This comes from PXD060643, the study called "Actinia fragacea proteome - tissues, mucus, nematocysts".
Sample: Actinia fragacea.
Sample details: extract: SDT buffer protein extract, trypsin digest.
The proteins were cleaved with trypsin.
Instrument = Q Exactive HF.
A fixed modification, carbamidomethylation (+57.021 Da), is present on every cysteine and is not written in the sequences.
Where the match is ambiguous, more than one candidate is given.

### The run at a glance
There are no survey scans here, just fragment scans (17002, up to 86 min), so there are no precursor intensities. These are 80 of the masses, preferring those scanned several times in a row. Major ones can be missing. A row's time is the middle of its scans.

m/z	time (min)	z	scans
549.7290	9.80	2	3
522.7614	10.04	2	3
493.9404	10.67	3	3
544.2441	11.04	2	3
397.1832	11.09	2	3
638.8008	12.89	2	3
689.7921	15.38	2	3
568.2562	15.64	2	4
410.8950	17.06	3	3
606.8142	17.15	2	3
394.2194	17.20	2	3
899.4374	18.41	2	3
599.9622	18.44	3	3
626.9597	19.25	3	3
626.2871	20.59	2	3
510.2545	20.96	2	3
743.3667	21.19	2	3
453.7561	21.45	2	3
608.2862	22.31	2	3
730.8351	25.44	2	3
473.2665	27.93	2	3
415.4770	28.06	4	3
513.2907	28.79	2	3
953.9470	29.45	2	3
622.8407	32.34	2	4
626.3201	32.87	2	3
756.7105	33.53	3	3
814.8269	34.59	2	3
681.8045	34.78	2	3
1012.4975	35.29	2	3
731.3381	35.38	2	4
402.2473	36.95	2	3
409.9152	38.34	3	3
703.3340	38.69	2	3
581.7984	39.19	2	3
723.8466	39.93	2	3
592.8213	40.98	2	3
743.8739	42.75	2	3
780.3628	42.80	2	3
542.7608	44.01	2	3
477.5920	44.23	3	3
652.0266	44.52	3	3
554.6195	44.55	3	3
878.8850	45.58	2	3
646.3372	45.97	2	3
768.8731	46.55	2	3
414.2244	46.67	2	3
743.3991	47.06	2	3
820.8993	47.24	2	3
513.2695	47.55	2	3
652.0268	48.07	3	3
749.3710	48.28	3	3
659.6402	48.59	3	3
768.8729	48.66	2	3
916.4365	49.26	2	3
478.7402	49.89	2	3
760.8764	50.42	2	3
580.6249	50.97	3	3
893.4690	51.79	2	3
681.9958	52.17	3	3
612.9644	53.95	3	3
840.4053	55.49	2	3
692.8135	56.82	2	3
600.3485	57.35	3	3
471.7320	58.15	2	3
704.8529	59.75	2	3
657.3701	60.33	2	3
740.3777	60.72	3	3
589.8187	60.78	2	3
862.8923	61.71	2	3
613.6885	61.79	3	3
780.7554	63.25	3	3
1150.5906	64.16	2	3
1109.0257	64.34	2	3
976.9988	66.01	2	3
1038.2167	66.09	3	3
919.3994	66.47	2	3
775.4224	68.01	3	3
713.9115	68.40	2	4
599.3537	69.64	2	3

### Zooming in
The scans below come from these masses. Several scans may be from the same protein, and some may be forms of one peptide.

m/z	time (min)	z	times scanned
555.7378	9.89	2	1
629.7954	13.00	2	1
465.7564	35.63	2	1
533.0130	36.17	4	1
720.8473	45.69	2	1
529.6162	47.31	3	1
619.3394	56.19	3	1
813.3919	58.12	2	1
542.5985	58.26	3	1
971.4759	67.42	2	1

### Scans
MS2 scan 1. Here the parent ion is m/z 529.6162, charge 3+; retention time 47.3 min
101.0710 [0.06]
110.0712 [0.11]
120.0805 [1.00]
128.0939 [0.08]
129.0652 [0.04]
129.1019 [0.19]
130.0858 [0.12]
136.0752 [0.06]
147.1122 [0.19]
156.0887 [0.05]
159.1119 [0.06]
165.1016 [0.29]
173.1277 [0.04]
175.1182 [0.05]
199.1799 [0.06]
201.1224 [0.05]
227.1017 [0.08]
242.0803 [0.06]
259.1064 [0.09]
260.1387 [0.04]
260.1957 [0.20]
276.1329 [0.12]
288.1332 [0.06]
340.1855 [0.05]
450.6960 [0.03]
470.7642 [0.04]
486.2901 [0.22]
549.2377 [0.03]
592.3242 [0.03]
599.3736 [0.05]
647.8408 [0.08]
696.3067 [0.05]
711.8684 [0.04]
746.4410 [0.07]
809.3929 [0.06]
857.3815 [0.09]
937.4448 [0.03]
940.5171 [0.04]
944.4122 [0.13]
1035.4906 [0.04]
Suggested sequence: FQQGSVGHFLPELK
Estimated confidence: 99%
Other possibilities: none
From: FAD-linked oxidoreductase DDB_G0289697-like (LOC116302398, A0A6P8IKQ8, Actinia tenebrosa)
Fragment annotation:
101.0710 [0.06] imm. Q
110.0712 [0.11] imm. H
120.0805 [1.00] imm. F
128.0939 [0.08] unassigned
129.0652 [0.04] unassigned
129.1019 [0.19] y1-H2O
130.0858 [0.12] y1-NH3
136.0752 [0.06] unassigned
147.1122 [0.19] y1
156.0887 [0.05] unassigned
159.1119 [0.06] unassigned
165.1016 [0.29] unassigned
173.1277 [0.04] unassigned
175.1182 [0.05] unassigned
199.1799 [0.06] unassigned
201.1224 [0.05] unassigned
227.1017 [0.08] internal PE
242.0803 [0.06] unassigned
259.1064 [0.09] b2-NH3
260.1387 [0.04] unassigned
260.1957 [0.20] y2
276.1329 [0.12] b2
288.1332 [0.06] unassigned
340.1855 [0.05] internal LPE
450.6960 [0.03] unassigned
470.7642 [0.04] y8²⁺
486.2901 [0.22] y4
549.2377 [0.03] unassigned
592.3242 [0.03] y11²⁺
599.3736 [0.05] y5
647.8408 [0.08] y12-NH3²⁺
696.3067 [0.05] unassigned
711.8684 [0.04] unassigned
746.4410 [0.07] y6
809.3929 [0.06] unassigned
857.3815 [0.09] unassigned
937.4448 [0.03] unassigned
940.5171 [0.04] y8
944.4122 [0.13] unassigned
1035.4906 [0.04] unassigned

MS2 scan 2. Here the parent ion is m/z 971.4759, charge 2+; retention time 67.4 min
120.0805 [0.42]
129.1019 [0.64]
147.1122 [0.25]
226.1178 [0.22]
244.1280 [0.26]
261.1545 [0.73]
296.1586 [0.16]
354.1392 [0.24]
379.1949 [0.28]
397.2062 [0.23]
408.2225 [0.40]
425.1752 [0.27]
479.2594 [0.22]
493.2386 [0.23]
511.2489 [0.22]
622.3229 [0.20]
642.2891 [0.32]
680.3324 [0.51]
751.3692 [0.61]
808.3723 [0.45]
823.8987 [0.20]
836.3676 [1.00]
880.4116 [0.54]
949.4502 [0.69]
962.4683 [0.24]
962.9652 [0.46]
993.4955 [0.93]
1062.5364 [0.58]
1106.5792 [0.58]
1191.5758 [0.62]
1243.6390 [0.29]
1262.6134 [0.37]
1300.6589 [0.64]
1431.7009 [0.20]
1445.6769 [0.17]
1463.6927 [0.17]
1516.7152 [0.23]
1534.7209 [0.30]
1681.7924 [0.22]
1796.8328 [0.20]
Suggested sequence: [Gln->pyro-Glu]-QALTNMGHILEAGGSAFNK
Estimated confidence: 99%
Other possibilities: none
From: 2-iminobutanoate/2-iminopropanoate deaminase-like isoform X1 (LOC116288938, A0A6P8H5L8, Actinia tenebrosa)
Fragment annotation:
120.0805 [0.42] imm. F
129.1019 [0.64] y1-H2O
147.1122 [0.25] y1
226.1178 [0.22] unassigned
244.1280 [0.26] y2-NH3
261.1545 [0.73] y2
296.1586 [0.16] b3
354.1392 [0.24] unassigned
379.1949 [0.28] b4-H2O
397.2062 [0.23] b4
408.2225 [0.40] y3
425.1752 [0.27] unassigned
479.2594 [0.22] y4
493.2386 [0.23] b5-H2O
511.2489 [0.22] b5
622.3229 [0.20] y12²⁺
642.2891 [0.32] b6
680.3324 [0.51] y7
751.3692 [0.61] y8
808.3723 [0.45] a8
823.8987 [0.20] y16²⁺
836.3676 [1.00] b8
880.4116 [0.54] y9
949.4502 [0.69] b9
962.4683 [0.24] prec-H2O²⁺
962.9652 [0.46] prec-NH3²⁺
993.4955 [0.93] y10
1062.5364 [0.58] b10
1106.5792 [0.58] y11
1191.5758 [0.62] b11
1243.6390 [0.29] y12
1262.6134 [0.37] b12
1300.6589 [0.64] y13
1431.7009 [0.20] y14
1445.6769 [0.17] b15-H2O
1463.6927 [0.17] b15
1516.7152 [0.23] b16-H2O
1534.7209 [0.30] b16
1681.7924 [0.22] b17
1796.8328 [0.20] unassigned

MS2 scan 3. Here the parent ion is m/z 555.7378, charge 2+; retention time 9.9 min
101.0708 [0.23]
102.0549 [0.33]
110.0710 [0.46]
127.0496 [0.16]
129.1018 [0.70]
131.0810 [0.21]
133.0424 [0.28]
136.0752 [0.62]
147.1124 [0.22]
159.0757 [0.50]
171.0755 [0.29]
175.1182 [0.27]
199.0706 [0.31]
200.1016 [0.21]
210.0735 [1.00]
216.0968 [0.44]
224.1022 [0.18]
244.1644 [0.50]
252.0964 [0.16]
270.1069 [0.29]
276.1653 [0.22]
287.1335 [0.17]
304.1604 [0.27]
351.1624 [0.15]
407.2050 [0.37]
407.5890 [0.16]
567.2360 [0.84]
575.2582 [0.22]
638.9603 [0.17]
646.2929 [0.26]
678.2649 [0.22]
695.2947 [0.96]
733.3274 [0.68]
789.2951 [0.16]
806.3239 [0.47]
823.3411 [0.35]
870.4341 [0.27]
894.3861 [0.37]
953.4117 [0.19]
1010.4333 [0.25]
Suggested sequence: ESAQQCMTR
Estimated confidence: 99%
Other possibilities: none
From: Protein FAM136A-like (LOC116303364, A0A6P8IR49, Actinia tenebrosa)
Fragment annotation:
101.0708 [0.23] imm. Q
102.0549 [0.33] a1
110.0710 [0.46] unassigned
127.0496 [0.16] unassigned
129.1018 [0.70] unassigned
131.0810 [0.21] unassigned
133.0424 [0.28] imm. C(cam)
136.0752 [0.62] unassigned
147.1124 [0.22] unassigned
159.0757 [0.50] unassigned
171.0755 [0.29] unassigned
175.1182 [0.27] y1
199.0706 [0.31] b2-H2O
200.1016 [0.21] unassigned
210.0735 [1.00] unassigned
216.0968 [0.44] unassigned
224.1022 [0.18] unassigned
244.1644 [0.50] unassigned
252.0964 [0.16] unassigned
270.1069 [0.29] b3-H2O
276.1653 [0.22] y2
287.1335 [0.17] internal SAQ
304.1604 [0.27] unassigned
351.1624 [0.15] unassigned
407.2050 [0.37] y3
407.5890 [0.16] unassigned
567.2360 [0.84] y4
575.2582 [0.22] unassigned
638.9603 [0.17] unassigned
646.2929 [0.26] unassigned
678.2649 [0.22] y5-NH3
695.2947 [0.96] y5
733.3274 [0.68] unassigned
789.2951 [0.16] unassigned
806.3239 [0.47] y6-NH3
823.3411 [0.35] unassigned
870.4341 [0.27] unassigned
894.3861 [0.37] y7
953.4117 [0.19] unassigned
1010.4333 [0.25] unassigned

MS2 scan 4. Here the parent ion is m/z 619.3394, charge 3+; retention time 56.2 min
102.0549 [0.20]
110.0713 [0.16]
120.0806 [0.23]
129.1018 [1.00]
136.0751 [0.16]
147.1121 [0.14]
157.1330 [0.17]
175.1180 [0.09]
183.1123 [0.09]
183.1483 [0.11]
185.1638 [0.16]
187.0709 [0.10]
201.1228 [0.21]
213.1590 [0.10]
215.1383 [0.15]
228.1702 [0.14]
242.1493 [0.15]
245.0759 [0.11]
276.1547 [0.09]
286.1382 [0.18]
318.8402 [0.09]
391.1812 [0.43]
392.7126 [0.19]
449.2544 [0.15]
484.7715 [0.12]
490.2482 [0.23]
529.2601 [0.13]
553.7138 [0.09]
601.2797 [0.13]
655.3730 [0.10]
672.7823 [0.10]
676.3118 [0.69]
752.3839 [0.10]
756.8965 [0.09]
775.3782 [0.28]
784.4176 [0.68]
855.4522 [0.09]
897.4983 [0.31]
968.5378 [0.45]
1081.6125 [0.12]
Suggested sequence: GGKVEIEAIAIVGEVKDE
Estimated confidence: 90%
Other possibilities: none
From: 2-iminobutanoate/2-iminopropanoate deaminase-like isoform X1 (LOC116288938, A0A6P8H5L8, Actinia tenebrosa)
Fragment annotation:
102.0549 [0.20] imm. E
110.0713 [0.16] unassigned
120.0806 [0.23] unassigned
129.1018 [1.00] unassigned
136.0751 [0.16] unassigned
147.1121 [0.14] unassigned
157.1330 [0.17] unassigned
175.1180 [0.09] unassigned
183.1123 [0.09] unassigned
183.1483 [0.11] unassigned
185.1638 [0.16] internal IV-CO
187.0709 [0.10] internal GE
201.1228 [0.21] unassigned
213.1590 [0.10] internal IV
215.1383 [0.15] unassigned
228.1702 [0.14] internal KV
242.1493 [0.15] unassigned
245.0759 [0.11] y2-H2O
276.1547 [0.09] unassigned
286.1382 [0.18] internal VGE
318.8402 [0.09] unassigned
391.1812 [0.43] y3
392.7126 [0.19] b8²⁺
449.2544 [0.15] b9²⁺
484.7715 [0.12] b10²⁺
490.2482 [0.23] y4
529.2601 [0.13] unassigned
553.7138 [0.09] unassigned
601.2797 [0.13] y5-H2O
655.3730 [0.10] unassigned
672.7823 [0.10] unassigned
676.3118 [0.69] y6
752.3839 [0.10] unassigned
756.8965 [0.09] unassigned
775.3782 [0.28] y7
784.4176 [0.68] b8
855.4522 [0.09] unassigned
897.4983 [0.31] b9
968.5378 [0.45] b10
1081.6125 [0.12] b11

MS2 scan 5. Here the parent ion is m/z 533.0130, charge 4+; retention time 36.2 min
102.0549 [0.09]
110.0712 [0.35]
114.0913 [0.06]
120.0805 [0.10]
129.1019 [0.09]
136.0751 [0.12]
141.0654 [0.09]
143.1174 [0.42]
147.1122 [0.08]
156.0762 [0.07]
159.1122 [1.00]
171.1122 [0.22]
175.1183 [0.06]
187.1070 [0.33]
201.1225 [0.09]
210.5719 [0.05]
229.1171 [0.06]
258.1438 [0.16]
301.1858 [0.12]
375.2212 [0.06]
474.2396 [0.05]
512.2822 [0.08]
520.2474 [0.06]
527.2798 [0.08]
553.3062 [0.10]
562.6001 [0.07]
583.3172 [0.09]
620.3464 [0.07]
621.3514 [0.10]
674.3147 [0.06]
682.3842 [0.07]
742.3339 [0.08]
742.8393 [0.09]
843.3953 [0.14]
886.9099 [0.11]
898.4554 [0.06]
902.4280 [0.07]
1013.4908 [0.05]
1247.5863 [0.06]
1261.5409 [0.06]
Suggested sequence: SVAVSPGFHYADSEVAHVEK
Estimated confidence: 99%
Other possibilities: none
From: Uncharacterized protein LOC116298724 (LOC116298724, A0A6P8IBY6, Actinia tenebrosa)
Fragment annotation:
102.0549 [0.09] imm. E
110.0712 [0.35] imm. H
114.0913 [0.06] unassigned
120.0805 [0.10] imm. F
129.1019 [0.09] y1-H2O
136.0751 [0.12] imm. Y
141.0654 [0.09] unassigned
143.1174 [0.42] internal VA-CO
147.1122 [0.08] y1
156.0762 [0.07] unassigned
159.1122 [1.00] a2
171.1122 [0.22] internal VA
175.1183 [0.06] unassigned
187.1070 [0.33] b2
201.1225 [0.09] internal EV-CO
210.5719 [0.05] unassigned
229.1171 [0.06] internal EV
258.1438 [0.16] b3
301.1858 [0.12] unassigned
375.2212 [0.06] y3
474.2396 [0.05] unassigned
512.2822 [0.08] y4
520.2474 [0.06] unassigned
527.2798 [0.08] unassigned
553.3062 [0.10] unassigned
562.6001 [0.07] y15³⁺
583.3172 [0.09] y5
620.3464 [0.07] unassigned
621.3514 [0.10] unassigned
674.3147 [0.06] unassigned
682.3842 [0.07] y6
742.3339 [0.08] unassigned
742.8393 [0.09] unassigned
843.3953 [0.14] y15²⁺
886.9099 [0.11] y16²⁺
898.4554 [0.06] y8
902.4280 [0.07] unassigned
1013.4908 [0.05] y9
1247.5863 [0.06] y11
1261.5409 [0.06] unassigned

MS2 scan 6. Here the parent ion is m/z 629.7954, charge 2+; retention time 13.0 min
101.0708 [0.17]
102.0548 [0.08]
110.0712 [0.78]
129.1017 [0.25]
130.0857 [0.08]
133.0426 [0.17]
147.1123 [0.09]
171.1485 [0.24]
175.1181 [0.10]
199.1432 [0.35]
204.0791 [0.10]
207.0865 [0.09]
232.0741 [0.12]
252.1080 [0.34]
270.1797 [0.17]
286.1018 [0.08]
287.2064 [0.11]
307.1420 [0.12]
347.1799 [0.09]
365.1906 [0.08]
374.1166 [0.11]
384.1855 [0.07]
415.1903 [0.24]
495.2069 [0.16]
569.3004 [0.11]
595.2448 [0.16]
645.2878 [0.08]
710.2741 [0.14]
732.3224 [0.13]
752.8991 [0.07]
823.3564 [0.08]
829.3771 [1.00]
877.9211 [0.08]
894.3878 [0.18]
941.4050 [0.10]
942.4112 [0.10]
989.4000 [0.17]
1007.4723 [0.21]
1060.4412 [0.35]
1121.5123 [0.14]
Suggested sequence: HNLALDSNSCK
Estimated confidence: 99%
Other possibilities: none
From: Uncharacterized protein LOC116301573 (LOC116301573, A0A6P8IJ49, Actinia tenebrosa)
Fragment annotation:
101.0708 [0.17] unassigned
102.0548 [0.08] unassigned
110.0712 [0.78] imm. H
129.1017 [0.25] y1-H2O
130.0857 [0.08] y1-NH3
133.0426 [0.17] imm. C(cam)
147.1123 [0.09] y1
171.1485 [0.24] unassigned
175.1181 [0.10] unassigned
199.1432 [0.35] unassigned
204.0791 [0.10] unassigned
207.0865 [0.09] unassigned
232.0741 [0.12] unassigned
252.1080 [0.34] b2
270.1797 [0.17] unassigned
286.1018 [0.08] unassigned
287.2064 [0.11] unassigned
307.1420 [0.12] y2
347.1799 [0.09] b3-H2O
365.1906 [0.08] b3
374.1166 [0.11] unassigned
384.1855 [0.07] unassigned
415.1903 [0.24] unassigned
495.2069 [0.16] unassigned
569.3004 [0.11] unassigned
595.2448 [0.16] y5
645.2878 [0.08] unassigned
710.2741 [0.14] y6
732.3224 [0.13] unassigned
752.8991 [0.07] unassigned
823.3564 [0.08] y7
829.3771 [1.00] unassigned
877.9211 [0.08] unassigned
894.3878 [0.18] y8
941.4050 [0.10] unassigned
942.4112 [0.10] unassigned
989.4000 [0.17] unassigned
1007.4723 [0.21] y9
1060.4412 [0.35] unassigned
1121.5123 [0.14] y10

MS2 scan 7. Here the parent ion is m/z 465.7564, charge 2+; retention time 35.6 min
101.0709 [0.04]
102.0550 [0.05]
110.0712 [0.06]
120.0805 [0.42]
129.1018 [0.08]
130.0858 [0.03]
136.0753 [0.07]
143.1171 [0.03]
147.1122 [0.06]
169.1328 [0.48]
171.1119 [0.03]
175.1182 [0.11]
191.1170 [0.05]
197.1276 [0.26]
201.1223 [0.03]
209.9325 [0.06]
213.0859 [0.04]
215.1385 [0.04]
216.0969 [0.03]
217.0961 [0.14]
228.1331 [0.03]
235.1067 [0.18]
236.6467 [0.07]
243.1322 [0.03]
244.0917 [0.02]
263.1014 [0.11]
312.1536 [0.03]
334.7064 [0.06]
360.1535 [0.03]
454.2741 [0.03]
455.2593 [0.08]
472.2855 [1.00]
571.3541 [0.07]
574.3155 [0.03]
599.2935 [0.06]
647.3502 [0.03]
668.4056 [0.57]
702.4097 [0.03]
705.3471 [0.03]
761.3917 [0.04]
Suggested sequence: FDPVPTVR
Estimated confidence: 99%
Other possibilities: none
From: Cytochrome c oxidase subunit 4 isoform 1, mitochondrial-like (LOC116297861, A0A6P8I3G1, Actinia tenebrosa)
Fragment annotation:
101.0709 [0.04] unassigned
102.0550 [0.05] unassigned
110.0712 [0.06] unassigned
120.0805 [0.42] imm. F
129.1018 [0.08] unassigned
130.0858 [0.03] unassigned
136.0753 [0.07] unassigned
143.1171 [0.03] unassigned
147.1122 [0.06] unassigned
169.1328 [0.48] internal PV-CO
171.1119 [0.03] unassigned
175.1182 [0.11] y1
191.1170 [0.05] unassigned
197.1276 [0.26] internal PV
201.1223 [0.03] internal TV
209.9325 [0.06] unassigned
213.0859 [0.04] internal DP
215.1385 [0.04] unassigned
216.0969 [0.03] unassigned
217.0961 [0.14] unassigned
228.1331 [0.03] y4-NH3²⁺
235.1067 [0.18] a2
236.6467 [0.07] y4²⁺
243.1322 [0.03] unassigned
244.0917 [0.02] unassigned
263.1014 [0.11] b2
312.1536 [0.03] internal DPV
334.7064 [0.06] y6²⁺
360.1535 [0.03] b3
454.2741 [0.03] y4-H2O
455.2593 [0.08] y4-NH3
472.2855 [1.00] y4
571.3541 [0.07] y5
574.3155 [0.03] unassigned
599.2935 [0.06] unassigned
647.3502 [0.03] unassigned
668.4056 [0.57] y6
702.4097 [0.03] unassigned
705.3471 [0.03] unassigned
761.3917 [0.04] unassigned

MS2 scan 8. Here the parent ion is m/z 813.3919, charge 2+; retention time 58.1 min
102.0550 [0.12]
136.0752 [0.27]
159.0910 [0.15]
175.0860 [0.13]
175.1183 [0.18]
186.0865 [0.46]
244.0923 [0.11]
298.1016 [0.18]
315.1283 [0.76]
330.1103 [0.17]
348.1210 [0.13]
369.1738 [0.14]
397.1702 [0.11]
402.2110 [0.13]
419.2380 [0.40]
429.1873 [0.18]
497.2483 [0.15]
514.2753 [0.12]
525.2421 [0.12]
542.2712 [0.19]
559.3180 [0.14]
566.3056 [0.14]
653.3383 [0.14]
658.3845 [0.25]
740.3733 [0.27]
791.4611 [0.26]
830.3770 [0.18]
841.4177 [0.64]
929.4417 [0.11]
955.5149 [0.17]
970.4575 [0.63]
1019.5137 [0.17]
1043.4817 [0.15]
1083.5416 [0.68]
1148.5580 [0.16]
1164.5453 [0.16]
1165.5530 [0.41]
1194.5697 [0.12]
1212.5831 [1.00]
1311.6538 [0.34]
Suggested sequence: ANEVELETSSFPFR
Estimated confidence: 99%
Other possibilities: none
From: FAD-linked oxidoreductase DDB_G0289697-like (LOC116302398, A0A6P8IKQ8, Actinia tenebrosa)
Fragment annotation:
102.0550 [0.12] imm. E
136.0752 [0.27] unassigned
159.0910 [0.15] unassigned
175.0860 [0.13] unassigned
175.1183 [0.18] y1
186.0865 [0.46] b2
244.0923 [0.11] internal NE
298.1016 [0.18] b3-NH3
315.1283 [0.76] b3
330.1103 [0.17] unassigned
348.1210 [0.13] unassigned
369.1738 [0.14] unassigned
397.1702 [0.11] b4-NH3
402.2110 [0.13] y3-NH3
419.2380 [0.40] y3
429.1873 [0.18] unassigned
497.2483 [0.15] unassigned
514.2753 [0.12] unassigned
525.2421 [0.12] unassigned
542.2712 [0.19] y9²⁺
559.3180 [0.14] unassigned
566.3056 [0.14] y4
653.3383 [0.14] y5
658.3845 [0.25] unassigned
740.3733 [0.27] y6
791.4611 [0.26] unassigned
830.3770 [0.18] unassigned
841.4177 [0.64] y7
929.4417 [0.11] unassigned
955.5149 [0.17] unassigned
970.4575 [0.63] y8
1019.5137 [0.17] unassigned
1043.4817 [0.15] unassigned
1083.5416 [0.68] y9
1148.5580 [0.16] unassigned
1164.5453 [0.16] unassigned
1165.5530 [0.41] unassigned
1194.5697 [0.12] y10-H2O
1212.5831 [1.00] y10
1311.6538 [0.34] y11
Probably co-isolated: HTGSNVYAVNYALEEPGTYILK, charge 3, m/z 813.74; its peaks: 791.4611 y7 | 830.3770 b8 | 929.4417 b9 | 1043.4817 b10

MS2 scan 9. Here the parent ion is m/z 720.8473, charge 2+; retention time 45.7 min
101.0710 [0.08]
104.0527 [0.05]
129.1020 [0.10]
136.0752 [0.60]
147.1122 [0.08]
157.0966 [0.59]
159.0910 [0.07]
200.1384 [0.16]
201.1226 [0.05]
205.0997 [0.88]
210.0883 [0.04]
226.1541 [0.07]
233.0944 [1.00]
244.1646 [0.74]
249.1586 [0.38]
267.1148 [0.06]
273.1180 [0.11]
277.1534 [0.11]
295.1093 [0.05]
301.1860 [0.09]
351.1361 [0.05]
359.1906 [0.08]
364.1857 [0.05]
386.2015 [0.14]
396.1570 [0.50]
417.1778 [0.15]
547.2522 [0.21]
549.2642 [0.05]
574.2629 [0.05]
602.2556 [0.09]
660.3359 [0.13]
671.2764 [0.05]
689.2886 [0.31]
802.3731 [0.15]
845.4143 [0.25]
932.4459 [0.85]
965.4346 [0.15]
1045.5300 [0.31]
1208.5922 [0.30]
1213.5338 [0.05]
Suggested sequence: TMYISGQLGMDPK
Estimated confidence: 99%
Other possibilities: none
From: 2-iminobutanoate/2-iminopropanoate deaminase-like isoform X1 (LOC116288938, A0A6P8H5L8, Actinia tenebrosa)
Fragment annotation:
101.0710 [0.08] imm. Q
104.0527 [0.05] imm. M
129.1020 [0.10] y1-H2O
136.0752 [0.60] imm. Y
147.1122 [0.08] y1
157.0966 [0.59] unassigned
159.0910 [0.07] unassigned
200.1384 [0.16] unassigned
201.1226 [0.05] internal IS
205.0997 [0.88] a2
210.0883 [0.04] unassigned
226.1541 [0.07] y2-H2O
233.0944 [1.00] b2
244.1646 [0.74] y2
249.1586 [0.38] internal YI-CO
267.1148 [0.06] internal MY-CO
273.1180 [0.11] internal SGQ
277.1534 [0.11] internal YI
295.1093 [0.05] internal MY
301.1860 [0.09] unassigned
351.1361 [0.05] unassigned
359.1906 [0.08] y3
364.1857 [0.05] internal YIS
386.2015 [0.14] internal ISGQ
396.1570 [0.50] b3
417.1778 [0.15] internal LGMD
547.2522 [0.21] y5
549.2642 [0.05] unassigned
574.2629 [0.05] unassigned
602.2556 [0.09] unassigned
660.3359 [0.13] y6
671.2764 [0.05] unassigned
689.2886 [0.31] unassigned
802.3731 [0.15] unassigned
845.4143 [0.25] y8
932.4459 [0.85] y9
965.4346 [0.15] unassigned
1045.5300 [0.31] y10
1208.5922 [0.30] y11
1213.5338 [0.05] unassigned

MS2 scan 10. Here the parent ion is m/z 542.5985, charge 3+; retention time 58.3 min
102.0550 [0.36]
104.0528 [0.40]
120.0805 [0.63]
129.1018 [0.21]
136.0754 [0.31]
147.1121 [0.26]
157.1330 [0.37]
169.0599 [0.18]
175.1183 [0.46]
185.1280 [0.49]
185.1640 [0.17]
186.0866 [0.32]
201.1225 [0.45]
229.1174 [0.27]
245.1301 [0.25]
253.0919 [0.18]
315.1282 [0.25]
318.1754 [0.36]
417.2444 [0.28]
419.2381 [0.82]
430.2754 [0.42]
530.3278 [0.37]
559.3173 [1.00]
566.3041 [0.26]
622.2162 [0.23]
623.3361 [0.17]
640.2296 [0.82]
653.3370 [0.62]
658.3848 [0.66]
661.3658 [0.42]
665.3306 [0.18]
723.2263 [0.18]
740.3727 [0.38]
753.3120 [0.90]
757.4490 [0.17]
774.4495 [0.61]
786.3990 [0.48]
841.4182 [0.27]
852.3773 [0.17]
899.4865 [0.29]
Same neutral mass as scan 8, in a different charge state and at about the same time. Shared peaks include that scan's b2, b3, y1, y3, y4, y5, y6 and y7.
Suggested sequence: ANEVELETSSFPFR
Estimated confidence: 99%
Other possibilities: none
From: FAD-linked oxidoreductase DDB_G0289697-like (LOC116302398, A0A6P8IKQ8, Actinia tenebrosa)
Fragment annotation:
102.0550 [0.36] imm. E
104.0528 [0.40] unassigned
120.0805 [0.63] imm. F
129.1018 [0.21] unassigned
136.0754 [0.31] unassigned
147.1121 [0.26] unassigned
157.1330 [0.37] unassigned
169.0599 [0.18] b2-NH3
175.1183 [0.46] y1
185.1280 [0.49] unassigned
185.1640 [0.17] unassigned
186.0866 [0.32] b2
201.1225 [0.45] unassigned
229.1174 [0.27] unassigned
245.1301 [0.25] unassigned
253.0919 [0.18] unassigned
315.1282 [0.25] b3
318.1754 [0.36] unassigned
417.2444 [0.28] unassigned
419.2381 [0.82] y3
430.2754 [0.42] unassigned
530.3278 [0.37] unassigned
559.3173 [1.00] unassigned
566.3041 [0.26] y4
622.2162 [0.23] unassigned
623.3361 [0.17] unassigned
640.2296 [0.82] unassigned
653.3370 [0.62] y5
658.3848 [0.66] unassigned
661.3658 [0.42] unassigned
665.3306 [0.18] unassigned
723.2263 [0.18] unassigned
740.3727 [0.38] y6
753.3120 [0.90] unassigned
757.4490 [0.17] unassigned
774.4495 [0.61] unassigned
786.3990 [0.48] unassigned
841.4182 [0.27] y7
852.3773 [0.17] unassigned
899.4865 [0.29] unassigned

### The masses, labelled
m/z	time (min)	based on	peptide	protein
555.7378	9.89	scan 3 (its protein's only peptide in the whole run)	ESAQQCMTR	Protein FAM136A-like (A0A6P8IR49) (rests on one peptide)
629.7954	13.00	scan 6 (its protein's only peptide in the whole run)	HNLALDSNSCK	Uncharacterized protein LOC116301573 (A0A6P8IJ49) (rests on one peptide)
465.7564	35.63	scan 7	FDPVPTVR	Cytochrome c oxidase subunit 4 isoform 1, mitochondrial-like (A0A6P8I3G1)
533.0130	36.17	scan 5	SVAVSPGFHYADSEVAHVEK	Uncharacterized protein LOC116298724 (A0A6P8IBY6)
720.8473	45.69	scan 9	TMYISGQLGMDPK	2-iminobutanoate/2-iminopropanoate deaminase-like isoform X1 (A0A6P8H5L8)
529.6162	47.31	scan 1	FQQGSVGHFLPELK	FAD-linked oxidoreductase DDB_G0289697-like (A0A6P8IKQ8)
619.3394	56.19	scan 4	GGKVEIEAIAIVGEVKDE	2-iminobutanoate/2-iminopropanoate deaminase-like isoform X1 (A0A6P8H5L8)
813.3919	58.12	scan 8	ANEVELETSSFPFR	FAD-linked oxidoreductase DDB_G0289697-like (A0A6P8IKQ8)
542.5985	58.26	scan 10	ANEVELETSSFPFR	FAD-linked oxidoreductase DDB_G0289697-like (A0A6P8IKQ8)
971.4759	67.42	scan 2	[Gln->pyro-Glu]-QALTNMGHILEAGGSAFNK	2-iminobutanoate/2-iminopropanoate deaminase-like isoform X1 (A0A6P8H5L8)

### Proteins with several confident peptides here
- Scans 1, 8 and 10: 2 peptides of FAD-linked oxidoreductase DDB_G0289697-like (LOC116302398, A0A6P8IKQ8, Actinia tenebrosa). These scans cover residues 307-320 and 355-368 of its 444 residues.
- Scans 2, 4 and 9: 3 peptides of 2-iminobutanoate/2-iminopropanoate deaminase-like isoform X1 (LOC116288938, A0A6P8H5L8, Actinia tenebrosa). These scans cover residues 30-42, 57-75 and 118-135 of its 135 residues.